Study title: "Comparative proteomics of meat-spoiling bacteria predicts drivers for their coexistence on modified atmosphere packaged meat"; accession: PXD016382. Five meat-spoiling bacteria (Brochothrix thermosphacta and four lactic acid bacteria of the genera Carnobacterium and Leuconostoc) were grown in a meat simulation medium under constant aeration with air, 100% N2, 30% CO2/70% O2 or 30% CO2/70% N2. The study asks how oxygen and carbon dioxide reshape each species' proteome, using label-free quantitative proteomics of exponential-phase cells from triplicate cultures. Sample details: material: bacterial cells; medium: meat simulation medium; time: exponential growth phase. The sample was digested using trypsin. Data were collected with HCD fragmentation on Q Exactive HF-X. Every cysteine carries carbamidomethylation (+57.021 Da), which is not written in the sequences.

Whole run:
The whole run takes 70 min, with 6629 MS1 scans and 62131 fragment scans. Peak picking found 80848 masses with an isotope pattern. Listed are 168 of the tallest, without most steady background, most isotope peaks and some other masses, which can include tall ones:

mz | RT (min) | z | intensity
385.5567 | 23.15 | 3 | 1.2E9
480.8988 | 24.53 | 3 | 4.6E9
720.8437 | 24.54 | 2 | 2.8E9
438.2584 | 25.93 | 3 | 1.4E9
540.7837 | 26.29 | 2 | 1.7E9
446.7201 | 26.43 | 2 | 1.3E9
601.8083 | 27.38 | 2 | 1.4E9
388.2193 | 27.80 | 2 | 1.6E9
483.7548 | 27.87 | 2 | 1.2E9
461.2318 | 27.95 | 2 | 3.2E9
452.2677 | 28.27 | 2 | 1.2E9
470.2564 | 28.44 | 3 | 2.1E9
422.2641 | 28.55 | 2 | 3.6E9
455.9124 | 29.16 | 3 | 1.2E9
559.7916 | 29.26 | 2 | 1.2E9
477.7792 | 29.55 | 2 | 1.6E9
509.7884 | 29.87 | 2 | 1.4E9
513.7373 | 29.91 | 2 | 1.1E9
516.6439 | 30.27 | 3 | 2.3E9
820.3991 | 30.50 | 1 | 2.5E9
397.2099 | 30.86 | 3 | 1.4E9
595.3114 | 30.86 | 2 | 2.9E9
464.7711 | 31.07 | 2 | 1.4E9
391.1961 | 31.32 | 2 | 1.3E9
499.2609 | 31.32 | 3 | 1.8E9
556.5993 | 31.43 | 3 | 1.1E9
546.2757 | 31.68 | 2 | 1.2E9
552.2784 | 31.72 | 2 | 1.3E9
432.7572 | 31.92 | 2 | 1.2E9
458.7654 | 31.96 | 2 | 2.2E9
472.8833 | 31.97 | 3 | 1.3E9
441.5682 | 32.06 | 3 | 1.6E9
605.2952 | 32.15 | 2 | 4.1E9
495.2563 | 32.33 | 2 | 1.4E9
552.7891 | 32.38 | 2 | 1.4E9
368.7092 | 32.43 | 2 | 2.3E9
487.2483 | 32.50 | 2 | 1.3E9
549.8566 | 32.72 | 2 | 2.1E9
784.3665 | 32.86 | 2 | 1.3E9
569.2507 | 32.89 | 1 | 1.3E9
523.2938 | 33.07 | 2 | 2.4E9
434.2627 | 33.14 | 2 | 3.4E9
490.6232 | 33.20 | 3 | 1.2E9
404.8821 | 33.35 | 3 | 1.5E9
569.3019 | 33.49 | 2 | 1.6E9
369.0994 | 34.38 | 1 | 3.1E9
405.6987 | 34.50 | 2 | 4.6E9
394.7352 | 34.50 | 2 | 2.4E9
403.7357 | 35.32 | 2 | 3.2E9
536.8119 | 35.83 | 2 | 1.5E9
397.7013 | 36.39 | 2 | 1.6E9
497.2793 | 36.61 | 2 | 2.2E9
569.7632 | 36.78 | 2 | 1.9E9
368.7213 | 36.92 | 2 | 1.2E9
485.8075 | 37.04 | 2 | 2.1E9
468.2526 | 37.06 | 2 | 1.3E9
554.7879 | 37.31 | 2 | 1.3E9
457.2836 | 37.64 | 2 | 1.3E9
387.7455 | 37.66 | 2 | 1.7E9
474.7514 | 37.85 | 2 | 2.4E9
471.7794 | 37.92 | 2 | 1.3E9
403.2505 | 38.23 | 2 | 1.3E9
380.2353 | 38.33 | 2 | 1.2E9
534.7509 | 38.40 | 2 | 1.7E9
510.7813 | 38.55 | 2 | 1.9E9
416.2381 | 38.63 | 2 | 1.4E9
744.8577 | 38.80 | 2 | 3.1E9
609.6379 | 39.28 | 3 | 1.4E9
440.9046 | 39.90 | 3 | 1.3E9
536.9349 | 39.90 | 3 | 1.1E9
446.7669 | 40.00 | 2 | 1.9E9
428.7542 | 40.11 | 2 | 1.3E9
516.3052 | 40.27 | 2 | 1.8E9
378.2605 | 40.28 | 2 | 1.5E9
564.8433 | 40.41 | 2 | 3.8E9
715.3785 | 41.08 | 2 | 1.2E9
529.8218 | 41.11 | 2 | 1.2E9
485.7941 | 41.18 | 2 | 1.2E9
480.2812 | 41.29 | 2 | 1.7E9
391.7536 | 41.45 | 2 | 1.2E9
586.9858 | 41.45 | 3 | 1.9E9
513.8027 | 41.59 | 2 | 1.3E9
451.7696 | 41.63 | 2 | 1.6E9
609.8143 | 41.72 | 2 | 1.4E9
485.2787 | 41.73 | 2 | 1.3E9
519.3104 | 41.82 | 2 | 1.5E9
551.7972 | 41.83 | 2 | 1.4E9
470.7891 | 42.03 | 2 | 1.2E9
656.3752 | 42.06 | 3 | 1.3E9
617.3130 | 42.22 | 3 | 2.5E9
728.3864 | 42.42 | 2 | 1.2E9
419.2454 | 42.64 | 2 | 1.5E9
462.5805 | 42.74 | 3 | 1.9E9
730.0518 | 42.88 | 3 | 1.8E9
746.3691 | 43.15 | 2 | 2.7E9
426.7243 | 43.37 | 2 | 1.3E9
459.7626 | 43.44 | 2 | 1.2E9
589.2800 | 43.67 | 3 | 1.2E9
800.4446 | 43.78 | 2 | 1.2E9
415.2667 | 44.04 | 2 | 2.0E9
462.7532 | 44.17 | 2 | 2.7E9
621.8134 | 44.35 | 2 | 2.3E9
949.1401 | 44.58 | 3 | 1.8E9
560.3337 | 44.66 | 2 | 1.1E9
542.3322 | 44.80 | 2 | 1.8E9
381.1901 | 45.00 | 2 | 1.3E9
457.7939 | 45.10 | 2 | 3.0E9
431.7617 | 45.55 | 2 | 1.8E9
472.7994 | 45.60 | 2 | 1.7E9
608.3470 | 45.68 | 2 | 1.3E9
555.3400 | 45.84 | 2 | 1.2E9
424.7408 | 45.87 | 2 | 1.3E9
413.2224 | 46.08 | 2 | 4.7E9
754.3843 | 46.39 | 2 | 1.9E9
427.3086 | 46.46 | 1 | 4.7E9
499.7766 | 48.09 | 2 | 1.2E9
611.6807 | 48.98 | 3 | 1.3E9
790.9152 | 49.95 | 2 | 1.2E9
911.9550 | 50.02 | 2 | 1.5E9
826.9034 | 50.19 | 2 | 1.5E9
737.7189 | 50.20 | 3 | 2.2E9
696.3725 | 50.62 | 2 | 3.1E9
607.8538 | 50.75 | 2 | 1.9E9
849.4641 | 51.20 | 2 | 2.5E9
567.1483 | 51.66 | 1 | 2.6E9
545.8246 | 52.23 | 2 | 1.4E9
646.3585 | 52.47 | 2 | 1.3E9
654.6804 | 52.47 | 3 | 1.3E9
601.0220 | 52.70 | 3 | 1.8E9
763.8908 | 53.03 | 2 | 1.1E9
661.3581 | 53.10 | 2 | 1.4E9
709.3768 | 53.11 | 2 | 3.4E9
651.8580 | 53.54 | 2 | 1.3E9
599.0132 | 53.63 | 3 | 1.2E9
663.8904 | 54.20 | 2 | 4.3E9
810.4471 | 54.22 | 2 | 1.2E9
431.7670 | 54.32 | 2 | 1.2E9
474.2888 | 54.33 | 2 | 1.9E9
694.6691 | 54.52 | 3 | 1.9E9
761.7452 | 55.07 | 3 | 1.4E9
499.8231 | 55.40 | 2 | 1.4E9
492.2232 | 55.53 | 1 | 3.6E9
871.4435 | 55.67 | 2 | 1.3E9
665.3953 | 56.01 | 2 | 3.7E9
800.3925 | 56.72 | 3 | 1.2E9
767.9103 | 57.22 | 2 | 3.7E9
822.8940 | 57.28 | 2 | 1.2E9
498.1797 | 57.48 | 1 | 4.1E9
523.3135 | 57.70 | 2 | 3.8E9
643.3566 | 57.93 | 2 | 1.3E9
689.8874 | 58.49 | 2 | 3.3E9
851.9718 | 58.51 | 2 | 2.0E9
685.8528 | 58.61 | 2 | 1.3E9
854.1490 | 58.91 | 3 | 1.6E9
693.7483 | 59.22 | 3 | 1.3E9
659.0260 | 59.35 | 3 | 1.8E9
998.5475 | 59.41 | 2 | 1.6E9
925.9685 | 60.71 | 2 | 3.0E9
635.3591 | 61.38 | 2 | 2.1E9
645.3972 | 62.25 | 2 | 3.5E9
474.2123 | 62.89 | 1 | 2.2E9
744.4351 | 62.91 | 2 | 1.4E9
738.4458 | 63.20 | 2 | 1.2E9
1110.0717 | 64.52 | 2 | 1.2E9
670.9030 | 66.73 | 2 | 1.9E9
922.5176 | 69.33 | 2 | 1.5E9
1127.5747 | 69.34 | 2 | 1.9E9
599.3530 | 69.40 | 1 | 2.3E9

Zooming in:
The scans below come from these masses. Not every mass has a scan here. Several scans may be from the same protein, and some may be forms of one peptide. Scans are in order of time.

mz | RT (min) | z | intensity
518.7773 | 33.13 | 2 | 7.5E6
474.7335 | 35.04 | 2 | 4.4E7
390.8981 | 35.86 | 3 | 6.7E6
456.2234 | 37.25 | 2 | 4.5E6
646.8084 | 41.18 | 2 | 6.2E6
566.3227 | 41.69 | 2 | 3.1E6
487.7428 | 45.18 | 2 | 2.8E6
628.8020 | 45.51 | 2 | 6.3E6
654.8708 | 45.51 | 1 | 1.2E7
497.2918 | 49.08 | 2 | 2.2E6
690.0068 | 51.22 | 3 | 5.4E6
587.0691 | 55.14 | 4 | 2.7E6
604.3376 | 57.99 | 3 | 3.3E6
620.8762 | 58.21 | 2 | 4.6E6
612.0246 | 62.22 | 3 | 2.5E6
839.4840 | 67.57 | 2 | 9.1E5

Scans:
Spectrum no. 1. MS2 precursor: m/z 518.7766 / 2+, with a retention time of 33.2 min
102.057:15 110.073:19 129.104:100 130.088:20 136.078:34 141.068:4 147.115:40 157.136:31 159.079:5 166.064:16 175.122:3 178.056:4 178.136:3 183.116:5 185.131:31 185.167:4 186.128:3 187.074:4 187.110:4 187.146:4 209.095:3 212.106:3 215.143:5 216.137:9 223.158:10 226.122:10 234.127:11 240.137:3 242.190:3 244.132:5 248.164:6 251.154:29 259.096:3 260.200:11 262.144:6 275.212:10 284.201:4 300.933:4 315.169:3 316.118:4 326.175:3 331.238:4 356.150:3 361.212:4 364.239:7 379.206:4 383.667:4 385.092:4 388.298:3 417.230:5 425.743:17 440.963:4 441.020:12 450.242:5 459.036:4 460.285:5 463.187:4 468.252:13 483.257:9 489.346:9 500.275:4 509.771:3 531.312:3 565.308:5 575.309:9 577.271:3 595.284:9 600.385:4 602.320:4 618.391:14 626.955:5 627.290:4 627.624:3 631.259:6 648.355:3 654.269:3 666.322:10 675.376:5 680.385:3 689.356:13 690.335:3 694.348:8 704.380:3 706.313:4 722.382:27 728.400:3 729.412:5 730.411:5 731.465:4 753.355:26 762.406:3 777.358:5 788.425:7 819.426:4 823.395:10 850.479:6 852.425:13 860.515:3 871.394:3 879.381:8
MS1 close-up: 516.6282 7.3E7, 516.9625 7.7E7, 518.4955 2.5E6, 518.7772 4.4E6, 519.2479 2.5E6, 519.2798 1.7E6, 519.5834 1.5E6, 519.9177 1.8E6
Fragment ions: 147.115 [y1], 260.200 [y2], 331.238 [y3], 460.285 [y4], 575.309 [y5], 722.382 [y6], 850.479 [y7], 425.743 [y7 2+], 483.257 [y8 2+], 187.074 [b2], 315.169 [b3], 577.271 [b5], 706.313 [b6], 777.358 [b7], 129.104 [y1-H2O], 130.088 [y1-NH3], 242.190 [y2-H2O], 417.230 [y7-NH3 2+], 159.079 [a2], 509.771 [parent-H2O 2+], 316.118 [int(DEA)], 463.187 [int(FDEA)], 102.057 [imm. E]
Proposed peptide: ADKFDEALK
Assignment confidence: 0.99
Could also be: n/a

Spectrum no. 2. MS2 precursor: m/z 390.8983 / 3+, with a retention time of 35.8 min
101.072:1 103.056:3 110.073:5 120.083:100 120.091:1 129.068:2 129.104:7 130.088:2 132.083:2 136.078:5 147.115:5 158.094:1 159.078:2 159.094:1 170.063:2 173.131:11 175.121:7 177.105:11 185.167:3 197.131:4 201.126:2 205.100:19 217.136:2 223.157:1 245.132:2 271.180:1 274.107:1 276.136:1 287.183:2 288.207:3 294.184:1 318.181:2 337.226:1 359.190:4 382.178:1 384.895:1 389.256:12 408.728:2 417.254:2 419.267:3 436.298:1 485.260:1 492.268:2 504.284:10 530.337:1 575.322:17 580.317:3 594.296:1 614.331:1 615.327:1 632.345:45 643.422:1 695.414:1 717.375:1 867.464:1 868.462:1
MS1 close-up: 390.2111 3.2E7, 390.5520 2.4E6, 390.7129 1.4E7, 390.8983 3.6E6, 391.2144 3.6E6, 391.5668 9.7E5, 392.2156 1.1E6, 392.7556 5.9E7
Fragment ions: 147.115 [y1], 318.181 [y3], 417.254 [y4], 580.317 [y5], 717.375 [y6], 359.190 [y6 2+], 408.728 [y7 2+], 129.104 [y1-H2O], 130.088 [y1-NH3], 337.226 [b3-H2O], 436.298 [b4-H2O], 287.183 [b5-H2O 2+], 101.072 [a1], 384.895 [parent-H2O 3+], 110.073 [imm. H], 136.078 [imm. Y]
Proposed peptide: QILVHYVGNK
Assignment confidence: 0.90
Could also be: n/a

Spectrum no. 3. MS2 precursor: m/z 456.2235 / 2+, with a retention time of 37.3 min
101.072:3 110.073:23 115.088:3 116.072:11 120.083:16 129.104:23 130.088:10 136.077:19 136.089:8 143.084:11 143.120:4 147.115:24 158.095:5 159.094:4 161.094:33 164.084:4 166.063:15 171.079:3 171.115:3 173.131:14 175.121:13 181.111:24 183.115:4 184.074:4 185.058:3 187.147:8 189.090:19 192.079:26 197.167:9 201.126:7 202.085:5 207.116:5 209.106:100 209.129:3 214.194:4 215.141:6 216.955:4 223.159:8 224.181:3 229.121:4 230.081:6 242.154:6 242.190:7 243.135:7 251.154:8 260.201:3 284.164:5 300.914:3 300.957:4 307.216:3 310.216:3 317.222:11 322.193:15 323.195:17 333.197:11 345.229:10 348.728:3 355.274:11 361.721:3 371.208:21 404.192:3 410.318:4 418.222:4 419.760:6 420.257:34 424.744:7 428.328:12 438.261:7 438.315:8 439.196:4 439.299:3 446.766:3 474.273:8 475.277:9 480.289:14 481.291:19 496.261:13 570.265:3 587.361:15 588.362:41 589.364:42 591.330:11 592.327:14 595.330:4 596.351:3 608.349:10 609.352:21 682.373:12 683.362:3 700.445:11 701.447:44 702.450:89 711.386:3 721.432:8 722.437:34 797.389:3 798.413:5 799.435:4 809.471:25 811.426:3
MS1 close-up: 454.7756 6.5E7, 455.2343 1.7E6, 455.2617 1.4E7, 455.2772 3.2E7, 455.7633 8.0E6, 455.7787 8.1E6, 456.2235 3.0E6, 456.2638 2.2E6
Fragment ions: 147.115 [y1], 333.197 [y2], 496.261 [y3], 595.330 [y4], 682.373 [y5], 797.389 [y6], 230.081 [b2], 129.104 [y1-H2O], 130.088 [y1-NH3], 202.085 [a2], 136.077 [imm. Y], 159.094 [imm. W]
Proposed peptide: NDSVYWK
Assignment confidence: 0.90
Could also be: n/a
Probable second peptide in the scan: AHILEGLR/2 at m/z 454.78, with 175.121 [y1], 209.106 [b2], 322.193 [b3], 345.229 [y3], 474.273 [y4], 587.361 [y5], 700.445 [y6]

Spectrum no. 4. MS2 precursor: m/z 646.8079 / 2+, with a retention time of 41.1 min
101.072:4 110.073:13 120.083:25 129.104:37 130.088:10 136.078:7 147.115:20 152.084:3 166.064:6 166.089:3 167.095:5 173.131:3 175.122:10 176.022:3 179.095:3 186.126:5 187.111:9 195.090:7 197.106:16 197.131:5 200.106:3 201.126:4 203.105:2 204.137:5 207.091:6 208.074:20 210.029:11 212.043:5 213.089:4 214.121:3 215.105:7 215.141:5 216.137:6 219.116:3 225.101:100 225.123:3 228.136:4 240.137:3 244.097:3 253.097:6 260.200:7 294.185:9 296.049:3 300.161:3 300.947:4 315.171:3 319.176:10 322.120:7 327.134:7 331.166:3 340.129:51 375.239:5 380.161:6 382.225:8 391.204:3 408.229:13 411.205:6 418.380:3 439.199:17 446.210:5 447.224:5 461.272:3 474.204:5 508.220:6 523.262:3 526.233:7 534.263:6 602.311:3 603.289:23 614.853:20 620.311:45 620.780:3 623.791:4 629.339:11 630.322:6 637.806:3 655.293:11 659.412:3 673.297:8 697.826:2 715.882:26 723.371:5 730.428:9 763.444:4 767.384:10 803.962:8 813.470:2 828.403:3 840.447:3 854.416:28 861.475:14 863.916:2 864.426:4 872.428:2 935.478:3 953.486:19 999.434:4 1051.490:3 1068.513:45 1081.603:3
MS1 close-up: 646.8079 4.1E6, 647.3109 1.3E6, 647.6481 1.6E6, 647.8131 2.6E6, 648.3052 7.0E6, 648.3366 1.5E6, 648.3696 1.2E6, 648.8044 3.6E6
Fragment ions: 147.115 [y1], 294.185 [y2], 408.229 [y3], 523.262 [y4], 620.311 [y5], 767.384 [y6], 854.416 [y7], 953.486 [y8], 1068.513 [y9], 603.289 [y10 2+], 225.101 [b2], 340.129 [b3], 439.199 [b4], 526.233 [b5], 673.297 [b6], 999.434 [b9], 129.104 [y1-H2O], 130.088 [y1-NH3], 391.204 [y3-NH3], 935.478 [y8-H2O], 1051.490 [y9-NH3], 207.091 [b2-H2O], 322.120 [b3-H2O], 508.220 [b5-H2O], 655.293 [b6-H2O], 197.106 [a2], 411.205 [a4], 637.806 [parent-H2O 2+], 187.111 [int(VS)], 213.089 [int(PD)], 215.105 [int(DV)], 253.097 [int(HD)], 327.134 [int(PDN)], 474.204 [int(FPDN)], 110.073 [imm. H], 120.083 [imm. F]
Proposed peptide: SHDVSFPDNFK
Assignment confidence: 0.99
Could also be: n/a

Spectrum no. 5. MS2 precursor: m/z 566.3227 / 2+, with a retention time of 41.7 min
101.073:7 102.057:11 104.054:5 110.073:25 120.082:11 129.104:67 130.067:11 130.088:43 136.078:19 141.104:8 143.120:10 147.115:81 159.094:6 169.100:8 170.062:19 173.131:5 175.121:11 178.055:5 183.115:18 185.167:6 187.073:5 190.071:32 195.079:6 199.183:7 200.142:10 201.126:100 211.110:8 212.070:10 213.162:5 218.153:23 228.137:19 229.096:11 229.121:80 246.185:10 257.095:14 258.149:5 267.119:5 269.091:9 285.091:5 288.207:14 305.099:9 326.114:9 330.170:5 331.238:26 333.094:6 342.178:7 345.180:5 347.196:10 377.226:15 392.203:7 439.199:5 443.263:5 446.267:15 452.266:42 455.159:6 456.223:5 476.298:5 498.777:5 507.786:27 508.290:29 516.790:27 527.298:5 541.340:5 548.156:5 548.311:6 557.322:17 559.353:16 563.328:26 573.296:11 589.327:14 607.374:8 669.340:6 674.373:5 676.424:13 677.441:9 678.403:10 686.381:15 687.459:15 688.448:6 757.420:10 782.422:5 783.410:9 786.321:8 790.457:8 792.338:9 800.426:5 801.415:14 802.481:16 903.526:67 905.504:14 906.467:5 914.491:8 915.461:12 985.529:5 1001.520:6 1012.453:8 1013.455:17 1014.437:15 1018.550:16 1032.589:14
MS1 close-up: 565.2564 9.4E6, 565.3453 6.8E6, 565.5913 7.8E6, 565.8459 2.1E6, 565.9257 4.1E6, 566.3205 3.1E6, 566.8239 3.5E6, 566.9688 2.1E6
Fragment ions: 147.115 [y1], 246.185 [y2], 377.226 [y3], 476.298 [y4], 563.328 [y5], 676.424 [y6], 790.457 [y7], 1018.550 [y9], 228.137 [b2], 342.178 [b3], 456.223 [b4], 985.529 [b9], 129.104 [y1-H2O], 130.088 [y1-NH3], 1001.520 [y9-NH3], 211.110 [b2-NH3], 439.199 [b4-NH3], 200.142 [a2], 557.322 [parent-H2O 2+], 104.054 [imm. M]
Proposed peptide: INNNISVMVK
Assignment confidence: 0.99
Could also be: n/a

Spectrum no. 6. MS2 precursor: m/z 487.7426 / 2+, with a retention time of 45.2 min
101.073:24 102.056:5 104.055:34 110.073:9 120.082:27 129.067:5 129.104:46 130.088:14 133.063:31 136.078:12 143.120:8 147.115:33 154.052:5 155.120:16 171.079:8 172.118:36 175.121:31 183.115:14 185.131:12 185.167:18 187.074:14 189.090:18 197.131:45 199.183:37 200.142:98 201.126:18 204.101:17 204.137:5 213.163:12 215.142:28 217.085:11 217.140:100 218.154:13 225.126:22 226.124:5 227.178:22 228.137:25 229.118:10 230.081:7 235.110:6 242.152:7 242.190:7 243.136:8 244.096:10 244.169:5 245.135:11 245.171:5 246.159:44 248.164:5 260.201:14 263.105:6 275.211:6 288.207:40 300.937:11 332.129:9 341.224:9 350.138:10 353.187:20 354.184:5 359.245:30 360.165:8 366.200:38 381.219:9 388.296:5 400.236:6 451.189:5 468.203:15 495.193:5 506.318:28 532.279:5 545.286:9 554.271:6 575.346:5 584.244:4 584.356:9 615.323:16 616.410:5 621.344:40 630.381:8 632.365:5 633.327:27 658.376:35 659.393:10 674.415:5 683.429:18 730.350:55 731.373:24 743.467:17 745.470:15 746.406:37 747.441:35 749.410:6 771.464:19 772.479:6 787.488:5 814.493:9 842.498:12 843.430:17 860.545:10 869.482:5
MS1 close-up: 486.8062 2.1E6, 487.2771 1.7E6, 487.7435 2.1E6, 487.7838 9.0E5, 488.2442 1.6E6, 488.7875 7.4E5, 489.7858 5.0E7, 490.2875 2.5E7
Fragment ions: 147.115 [y1], 218.154 [y2], 381.219 [y3], 615.323 [y5], 730.350 [y6], 843.430 [y7], 245.135 [b2], 360.165 [b3], 129.104 [y1-H2O], 130.088 [y1-NH3], 200.142 [y2-H2O], 201.126 [y2-NH3], 217.140 [a2], 332.129 [int(DFS-H2O)], 350.138 [int(DFS)], 104.055 [imm. M], 120.082 [imm. F], 136.078 [imm. Y]
Proposed peptide: MIDFSYAK
Assignment confidence: 0.99
Could also be: n/a

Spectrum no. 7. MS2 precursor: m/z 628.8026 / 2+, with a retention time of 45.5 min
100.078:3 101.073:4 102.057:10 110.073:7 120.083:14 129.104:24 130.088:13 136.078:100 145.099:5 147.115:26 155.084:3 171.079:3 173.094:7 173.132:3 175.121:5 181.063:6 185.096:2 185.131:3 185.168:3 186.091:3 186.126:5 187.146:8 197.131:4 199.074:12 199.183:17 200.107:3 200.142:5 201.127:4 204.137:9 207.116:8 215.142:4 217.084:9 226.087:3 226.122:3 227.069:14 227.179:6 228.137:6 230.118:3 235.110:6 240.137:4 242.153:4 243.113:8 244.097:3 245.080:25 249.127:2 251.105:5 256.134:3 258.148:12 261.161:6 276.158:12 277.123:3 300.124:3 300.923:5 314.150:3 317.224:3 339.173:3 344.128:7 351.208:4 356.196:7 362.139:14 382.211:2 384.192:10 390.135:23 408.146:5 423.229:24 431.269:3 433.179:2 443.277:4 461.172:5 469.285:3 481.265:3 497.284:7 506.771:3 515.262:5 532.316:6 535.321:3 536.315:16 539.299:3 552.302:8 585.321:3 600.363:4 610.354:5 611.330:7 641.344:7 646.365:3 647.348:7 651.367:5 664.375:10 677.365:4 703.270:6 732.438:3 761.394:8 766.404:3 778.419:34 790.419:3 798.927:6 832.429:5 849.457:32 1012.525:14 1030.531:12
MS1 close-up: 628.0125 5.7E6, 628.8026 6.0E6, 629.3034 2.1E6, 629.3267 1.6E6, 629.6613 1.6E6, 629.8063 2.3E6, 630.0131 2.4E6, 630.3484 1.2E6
Fragment ions: 147.115 [y1], 276.158 [y2], 423.229 [y3], 536.315 [y4], 664.375 [y5], 778.419 [y6], 849.457 [y7], 1012.525 [y8], 506.771 [y8 2+], 245.080 [b2], 408.146 [b3], 129.104 [y1-H2O], 130.088 [y1-NH3], 258.148 [y2-H2O], 646.365 [y5-H2O], 647.348 [y5-NH3], 761.394 [y6-NH3], 832.429 [y7-NH3], 227.069 [b2-H2O], 390.135 [b3-H2O], 461.172 [b4-H2O], 102.057 [a1], 217.084 [a2], 186.091 [int(AN)], 207.116 [int(YA-CO)], 235.110 [int(YA)], 242.153 [int(QL)], 243.113 [int(NQ)], 249.127 [int(FE-CO)], 261.161 [int(LF)], 277.123 [int(FE)], 314.150 [int(ANQ)], 356.196 [int(NQL)], 101.073 [imm. Q], 120.083 [imm. F], 136.078 [imm. Y]
Proposed peptide: EDYANQLFEK
Assignment confidence: 0.99
Could also be: n/a

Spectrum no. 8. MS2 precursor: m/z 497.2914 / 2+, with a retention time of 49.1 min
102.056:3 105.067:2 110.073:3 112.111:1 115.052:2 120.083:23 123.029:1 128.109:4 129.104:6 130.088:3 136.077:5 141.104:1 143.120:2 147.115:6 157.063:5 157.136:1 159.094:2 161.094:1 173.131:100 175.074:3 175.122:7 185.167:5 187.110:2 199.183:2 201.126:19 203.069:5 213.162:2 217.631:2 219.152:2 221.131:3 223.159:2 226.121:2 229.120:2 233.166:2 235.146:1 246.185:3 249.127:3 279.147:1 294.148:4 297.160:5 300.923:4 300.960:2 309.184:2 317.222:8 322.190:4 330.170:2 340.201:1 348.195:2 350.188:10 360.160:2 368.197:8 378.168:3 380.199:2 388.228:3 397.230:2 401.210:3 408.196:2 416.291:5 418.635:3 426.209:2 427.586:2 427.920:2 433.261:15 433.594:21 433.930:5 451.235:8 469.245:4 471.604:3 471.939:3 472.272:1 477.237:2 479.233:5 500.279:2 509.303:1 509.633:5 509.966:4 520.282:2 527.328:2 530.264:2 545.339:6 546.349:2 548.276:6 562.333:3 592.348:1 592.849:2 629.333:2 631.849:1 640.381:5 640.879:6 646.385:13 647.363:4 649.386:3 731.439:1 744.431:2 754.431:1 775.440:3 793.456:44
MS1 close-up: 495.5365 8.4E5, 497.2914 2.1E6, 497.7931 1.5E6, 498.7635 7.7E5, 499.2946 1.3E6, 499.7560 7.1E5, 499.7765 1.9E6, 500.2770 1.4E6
Fragment ions: 147.115 [y1], 246.185 [y2], 317.222 [y3], 416.291 [y4], 545.339 [y5], 646.385 [y6], 793.456 [y7], 397.230 [y7 2+], 201.126 [b2], 348.195 [b3], 129.104 [y1-H2O], 130.088 [y1-NH3], 527.328 [y5-H2O], 775.440 [y7-H2O], 388.228 [y7-H2O 2+], 173.131 [a2], 221.131 [int(FT-CO)], 229.120 [int(EV)], 249.127 [int(FT)], 330.170 [int(TEV)], 360.160 [int(FTE-H2O)], 378.168 [int(FTE)], 401.210 [int(TEVA)], 477.237 [int(FTEV)], 102.056 [imm. E], 120.083 [imm. F]
Proposed peptide: SIFTEVAVK
Assignment confidence: 0.99
Could also be: n/a

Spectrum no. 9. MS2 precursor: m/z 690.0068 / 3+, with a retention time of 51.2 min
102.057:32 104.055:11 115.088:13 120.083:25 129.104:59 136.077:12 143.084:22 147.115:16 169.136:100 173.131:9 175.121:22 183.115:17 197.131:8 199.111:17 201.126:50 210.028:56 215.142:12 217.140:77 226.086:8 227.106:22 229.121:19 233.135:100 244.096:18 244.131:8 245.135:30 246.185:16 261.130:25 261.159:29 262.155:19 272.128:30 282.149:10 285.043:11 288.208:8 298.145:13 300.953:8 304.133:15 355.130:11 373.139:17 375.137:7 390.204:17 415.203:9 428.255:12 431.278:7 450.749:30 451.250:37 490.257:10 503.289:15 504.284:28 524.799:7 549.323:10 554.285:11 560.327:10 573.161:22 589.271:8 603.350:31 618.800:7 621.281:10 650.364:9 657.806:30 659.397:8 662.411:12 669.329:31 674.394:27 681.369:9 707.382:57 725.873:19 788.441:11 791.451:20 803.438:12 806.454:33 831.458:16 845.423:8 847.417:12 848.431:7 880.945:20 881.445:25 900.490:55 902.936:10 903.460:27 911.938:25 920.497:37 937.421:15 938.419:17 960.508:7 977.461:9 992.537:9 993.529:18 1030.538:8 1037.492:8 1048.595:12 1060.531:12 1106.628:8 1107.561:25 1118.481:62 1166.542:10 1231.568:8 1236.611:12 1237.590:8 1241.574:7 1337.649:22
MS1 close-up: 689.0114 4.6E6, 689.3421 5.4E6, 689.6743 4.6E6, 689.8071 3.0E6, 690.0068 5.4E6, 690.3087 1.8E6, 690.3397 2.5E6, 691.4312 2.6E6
Fragment ions: 175.121 [y1], 431.278 [y3], 560.327 [y4], 659.397 [y5], 788.441 [y6], 903.460 [y7], 1107.561 [y9], 554.285 [y9 2+], 1236.611 [y10], 618.800 [y10 2+], 1337.649 [y11], 669.329 [y11 2+], 725.873 [y12 2+], 847.417 [y14 2+], 911.938 [y15 2+], 977.461 [y16 2+], 245.135 [b2], 902.936 [y15-H2O 2+], 217.140 [a2], 102.057 [imm. E], 104.055 [imm. M], 120.083 [imm. F]
Proposed peptide: LMENEITEGFDEVEQKR at M+1
Assignment confidence: 0.99
Could also be: n/a

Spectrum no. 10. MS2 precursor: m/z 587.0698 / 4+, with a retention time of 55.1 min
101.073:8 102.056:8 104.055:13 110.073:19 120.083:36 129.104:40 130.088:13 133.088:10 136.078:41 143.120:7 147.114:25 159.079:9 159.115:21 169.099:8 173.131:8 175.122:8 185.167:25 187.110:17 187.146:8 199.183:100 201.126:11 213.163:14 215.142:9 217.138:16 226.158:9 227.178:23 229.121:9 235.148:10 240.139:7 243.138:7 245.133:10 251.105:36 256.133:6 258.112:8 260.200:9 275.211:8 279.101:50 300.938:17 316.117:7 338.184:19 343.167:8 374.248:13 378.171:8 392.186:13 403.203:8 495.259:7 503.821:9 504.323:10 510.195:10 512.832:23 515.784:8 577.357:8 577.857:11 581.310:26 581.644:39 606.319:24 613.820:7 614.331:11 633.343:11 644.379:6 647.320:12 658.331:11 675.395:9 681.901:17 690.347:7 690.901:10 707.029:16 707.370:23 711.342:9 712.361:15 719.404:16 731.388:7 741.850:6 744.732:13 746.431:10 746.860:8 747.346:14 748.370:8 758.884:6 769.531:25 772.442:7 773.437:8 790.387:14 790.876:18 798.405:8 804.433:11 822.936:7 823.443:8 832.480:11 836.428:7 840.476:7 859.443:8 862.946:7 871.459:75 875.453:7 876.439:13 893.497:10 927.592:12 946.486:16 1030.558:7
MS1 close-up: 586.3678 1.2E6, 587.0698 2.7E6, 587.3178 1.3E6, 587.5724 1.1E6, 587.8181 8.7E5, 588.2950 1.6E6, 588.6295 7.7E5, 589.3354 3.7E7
Fragment ions: 147.114 [y1], 260.200 [y2], 746.431 [y6], 893.497 [y7], 1030.558 [y8], 515.784 [y8 2+], 758.884 [y12 2+], 822.936 [y13 2+], 871.459 [y14 2+], 581.310 [y14 3+], 614.331 [y15 3+], 707.029 [y17 3+], 744.732 [y18 3+], 227.178 [b2], 129.104 [y1-H2O], 130.088 [y1-NH3], 862.946 [y14-NH3 2+], 199.183 [a2], 378.171 [int(DYV)], 392.186 [int(IDY)], 712.361 [int(PKEDIE)], 102.056 [imm. E], 110.073 [imm. H], 120.083 [imm. F], 136.078 [imm. Y], 581.644 [y14 3+ 13C], 707.370 [y17 3+ 13C], 823.443 [y13 2+ 13C]
Proposed peptide: LIDYVPKEDIEHFCLVNLK
Assignment confidence: 0.99
Could also be: n/a

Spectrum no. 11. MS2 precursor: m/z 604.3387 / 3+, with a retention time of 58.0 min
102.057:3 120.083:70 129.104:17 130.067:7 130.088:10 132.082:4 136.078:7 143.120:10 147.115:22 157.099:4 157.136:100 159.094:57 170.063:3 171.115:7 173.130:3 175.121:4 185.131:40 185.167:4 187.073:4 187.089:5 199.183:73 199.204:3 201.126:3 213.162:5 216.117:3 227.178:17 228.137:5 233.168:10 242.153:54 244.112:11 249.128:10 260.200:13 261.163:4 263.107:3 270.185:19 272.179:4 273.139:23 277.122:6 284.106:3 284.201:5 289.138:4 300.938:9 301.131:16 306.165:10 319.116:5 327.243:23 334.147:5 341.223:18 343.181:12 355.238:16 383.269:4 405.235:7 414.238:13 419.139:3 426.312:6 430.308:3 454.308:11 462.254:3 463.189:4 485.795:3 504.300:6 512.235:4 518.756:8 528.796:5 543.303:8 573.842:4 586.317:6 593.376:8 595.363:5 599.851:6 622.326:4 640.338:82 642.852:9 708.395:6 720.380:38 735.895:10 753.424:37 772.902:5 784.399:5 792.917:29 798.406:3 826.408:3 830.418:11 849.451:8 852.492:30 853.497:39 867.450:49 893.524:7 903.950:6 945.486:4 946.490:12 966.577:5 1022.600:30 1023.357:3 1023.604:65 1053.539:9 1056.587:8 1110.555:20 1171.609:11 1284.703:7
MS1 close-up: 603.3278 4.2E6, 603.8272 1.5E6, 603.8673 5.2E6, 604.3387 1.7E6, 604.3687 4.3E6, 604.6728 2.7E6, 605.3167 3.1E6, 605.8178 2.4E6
Fragment ions: 147.115 [y1], 260.200 [y2], 430.308 [y4], 593.376 [y5], 708.395 [y6], 893.524 [y8], 1056.587 [y9], 528.796 [y9 2+], 1171.609 [y10], 586.317 [y10 2+], 1284.703 [y11], 642.852 [y11 2+], 735.895 [y12 2+], 792.917 [y13 2+], 849.451 [y14 2+], 227.178 [b2], 341.223 [b3], 129.104 [y1-H2O], 130.088 [y1-NH3], 784.399 [y13-NH3 2+], 543.303 [b9-H2O 2+], 199.183 [a2], 284.201 [int(GII)], 136.078 [imm. Y], 159.094 [imm. W]
Proposed peptide: LINWLDYGKDYGIIK
Assignment confidence: 0.99
Could also be: n/a
Probable second peptide in the scan: VGWFDTVVMR/2 at m/z 605.32, with 157.099 [b2], 175.121 [y1], 306.165 [y2], 343.181 [b3], 405.235 [y3], 504.300 [y4], 720.380 [y6], 867.450 [y7], 1053.539 [y8], 1110.555 [y9]

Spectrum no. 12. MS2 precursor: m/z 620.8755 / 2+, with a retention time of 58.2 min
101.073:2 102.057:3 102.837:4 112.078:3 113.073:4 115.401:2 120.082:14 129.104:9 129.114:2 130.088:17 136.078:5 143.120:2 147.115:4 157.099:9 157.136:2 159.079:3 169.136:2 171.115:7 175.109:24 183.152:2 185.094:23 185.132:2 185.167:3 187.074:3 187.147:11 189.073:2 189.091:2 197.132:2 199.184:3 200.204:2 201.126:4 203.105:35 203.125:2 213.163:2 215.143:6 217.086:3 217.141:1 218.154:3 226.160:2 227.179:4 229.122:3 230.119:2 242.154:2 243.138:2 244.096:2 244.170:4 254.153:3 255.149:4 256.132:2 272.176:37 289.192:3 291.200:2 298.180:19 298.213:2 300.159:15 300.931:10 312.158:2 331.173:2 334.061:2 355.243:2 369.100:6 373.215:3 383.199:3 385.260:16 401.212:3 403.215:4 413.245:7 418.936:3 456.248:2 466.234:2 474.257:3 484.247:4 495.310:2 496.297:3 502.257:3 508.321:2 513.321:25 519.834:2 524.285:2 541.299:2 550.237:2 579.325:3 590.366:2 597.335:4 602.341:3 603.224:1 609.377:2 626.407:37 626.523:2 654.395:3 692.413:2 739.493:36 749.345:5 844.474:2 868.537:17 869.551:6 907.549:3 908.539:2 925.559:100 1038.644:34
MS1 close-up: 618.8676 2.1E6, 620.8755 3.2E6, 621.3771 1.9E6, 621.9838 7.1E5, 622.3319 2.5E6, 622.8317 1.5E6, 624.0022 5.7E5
Fragment ions: 272.176 [y2], 385.260 [y3], 513.321 [y4], 626.407 [y5], 739.493 [y6], 868.537 [y7], 925.559 [y8], 1038.644 [y9], 203.105 [b2], 373.215 [b4], 502.257 [b5], 255.149 [y2-NH3], 495.310 [y4-H2O], 496.297 [y4-NH3], 609.377 [y5-NH3], 907.549 [y8-H2O], 908.539 [y8-NH3], 185.094 [b2-H2O], 298.180 [b3-H2O], 484.247 [b5-H2O], 597.335 [b6-H2O], 175.109 [a2], 143.120 [int(IG-CO)], 159.079 [int(GE-CO)], 171.115 [int(IG)], 187.074 [int(GE)], 187.147 [int(TI-CO)], 197.132 [int(TI-H2O)], 199.184 [int(LL-CO)], 215.143 [int(TI)], 227.179 [int(LL)], 242.154 [int(LQ)], 243.138 [int(EL)], 300.159 [int(IGE)], 401.212 [int(TIGE)], 413.245 [int(IGEL)], 101.073 [imm. Q], 102.057 [imm. E], 129.114 [imm. R]
Proposed peptide: TTIGELLQIPR
Assignment confidence: 0.99
Could also be: n/a

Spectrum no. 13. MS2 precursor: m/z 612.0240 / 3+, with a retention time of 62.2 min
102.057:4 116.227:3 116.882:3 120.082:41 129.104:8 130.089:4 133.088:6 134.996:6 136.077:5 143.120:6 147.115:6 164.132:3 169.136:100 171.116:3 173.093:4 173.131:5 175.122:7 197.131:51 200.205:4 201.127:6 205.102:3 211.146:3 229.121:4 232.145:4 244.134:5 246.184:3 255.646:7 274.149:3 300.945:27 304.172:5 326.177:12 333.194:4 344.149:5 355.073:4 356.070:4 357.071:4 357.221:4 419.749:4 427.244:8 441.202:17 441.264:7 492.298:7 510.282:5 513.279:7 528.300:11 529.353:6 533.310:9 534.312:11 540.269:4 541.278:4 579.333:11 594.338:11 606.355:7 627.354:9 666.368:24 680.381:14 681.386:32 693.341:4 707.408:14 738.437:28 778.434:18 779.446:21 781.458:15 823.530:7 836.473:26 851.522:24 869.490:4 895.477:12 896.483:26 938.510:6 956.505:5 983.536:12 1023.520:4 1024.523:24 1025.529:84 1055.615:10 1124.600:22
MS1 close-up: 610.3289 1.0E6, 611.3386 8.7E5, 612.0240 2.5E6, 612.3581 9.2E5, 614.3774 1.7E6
Fragment ions: 175.122 [y1], 492.298 [y4], 579.333 [y5], 666.368 [y6], 779.446 [y7], 836.473 [y8], 983.536 [y9], 441.264 [b4], 528.300 [b5], 738.437 [b7], 851.522 [b8], 1055.615 [b10], 510.282 [b5-H2O], 255.646 [b5-H2O 2+], 304.172 [b6-H2O 2+], 823.530 [a8], 606.355 [parent-NH3 3+], 120.082 [imm. F]
Proposed peptide: RGNISPLLFGLSSGIFR
Assignment confidence: 0.99
Could also be: n/a

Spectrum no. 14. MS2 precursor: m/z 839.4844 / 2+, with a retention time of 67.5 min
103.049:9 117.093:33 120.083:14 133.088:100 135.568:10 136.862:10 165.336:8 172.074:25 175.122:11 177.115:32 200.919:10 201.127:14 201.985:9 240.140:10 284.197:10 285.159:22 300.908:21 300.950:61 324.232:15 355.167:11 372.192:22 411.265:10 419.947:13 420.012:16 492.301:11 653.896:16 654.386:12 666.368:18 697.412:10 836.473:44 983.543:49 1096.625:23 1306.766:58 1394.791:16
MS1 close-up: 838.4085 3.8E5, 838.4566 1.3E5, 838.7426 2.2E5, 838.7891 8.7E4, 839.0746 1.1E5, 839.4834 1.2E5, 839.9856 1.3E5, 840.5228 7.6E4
Against scan 13, the neutral mass is about 156.10 Da lighter. The peaks in common include scan 13's y1, y4, y6, y8 and y9.
Fragment ions: 175.122 [y1], 492.301 [y4], 666.368 [y6], 836.473 [y8], 983.543 [y9], 1096.625 [y10], 1306.766 [y12], 697.412 [y13 2+], 172.074 [b2], 285.159 [b3], 372.192 [b4], 355.167 [b4-NH3], 201.127 [int(IS)], 324.232 [int(PLL)], 411.265 [int(ISPL)], 120.083 [imm. F]
Proposed peptide: GNISPLLFGLSSGIFR
Assignment confidence: 0.99
Could also be: n/a

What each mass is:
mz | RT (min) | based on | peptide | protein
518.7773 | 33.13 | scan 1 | ADKFDEALK | TPM domain-containing protein (A0AAW9K3P4)
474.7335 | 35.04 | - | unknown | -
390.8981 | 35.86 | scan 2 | QILVHYVGNK | Nucleoid-associated protein (A0AAW9JXP6)
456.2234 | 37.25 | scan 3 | NDSVYWK | Nucleoid-associated protein (A0AAW9JXP6)
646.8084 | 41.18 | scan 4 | SHDVSFPDNFK | Nucleoid-associated protein (A0AAW9JXP6)
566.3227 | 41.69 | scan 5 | INNNISVMVK | Nucleoid-associated protein (A0AAW9JXP6)
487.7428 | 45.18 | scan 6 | MIDFSYAK | Nucleoid-associated protein (A0AAW9JXP6)
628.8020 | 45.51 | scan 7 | EDYANQLFEK | TPM domain-containing protein (A0AAW9K3P4)
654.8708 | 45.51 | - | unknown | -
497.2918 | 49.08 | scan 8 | SIFTEVAVK | TPM domain-containing protein (A0AAW9K3P4)
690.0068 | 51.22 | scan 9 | LMENEITEGFDEVEQKR at M+1 | Nucleoid-associated protein (A0AAW9JXP6)
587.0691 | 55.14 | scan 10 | LIDYVPKEDIEHFCLVNLK | PucR family transcriptional regulator ligand-binding domain-containing protein (A0AAW9JRL6)
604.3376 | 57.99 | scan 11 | LINWLDYGKDYGIIK | PucR family transcriptional regulator ligand-binding domain-containing protein (A0AAW9JRL6)
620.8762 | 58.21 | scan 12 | TTIGELLQIPR | PucR family transcriptional regulator ligand-binding domain-containing protein (A0AAW9JRL6)
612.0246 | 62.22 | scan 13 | RGNISPLLFGLSSGIFR | TPM domain-containing protein (A0AAW9K3P4)
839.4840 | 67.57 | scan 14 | GNISPLLFGLSSGIFR | TPM domain-containing protein (A0AAW9K3P4)

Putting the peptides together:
- Scans 1, 7, 8, 13 and 14: 5 peptides of TPM domain-containing protein (RAK27_04940, A0AAW9K3P4). These scans cover residues 88-97, 150-167 and 229-245 of its 277 residues.
- Scans 2, 3, 4, 5, 6 and 9: 6 peptides of Nucleoid-associated protein (RAK27_17020, A0AAW9JXP6). These scans cover residues 1-8, 11-20, 188-194, 276-286, 305-314 and 319-335 of its 341 residues.
- Scans 10, 11 and 12: 3 peptides of PucR family transcriptional regulator ligand-binding domain-containing protein (RAK27_04660, A0AAW9JRL6). These scans cover residues 2-12, 301-315 and 450-468 of its 546 residues.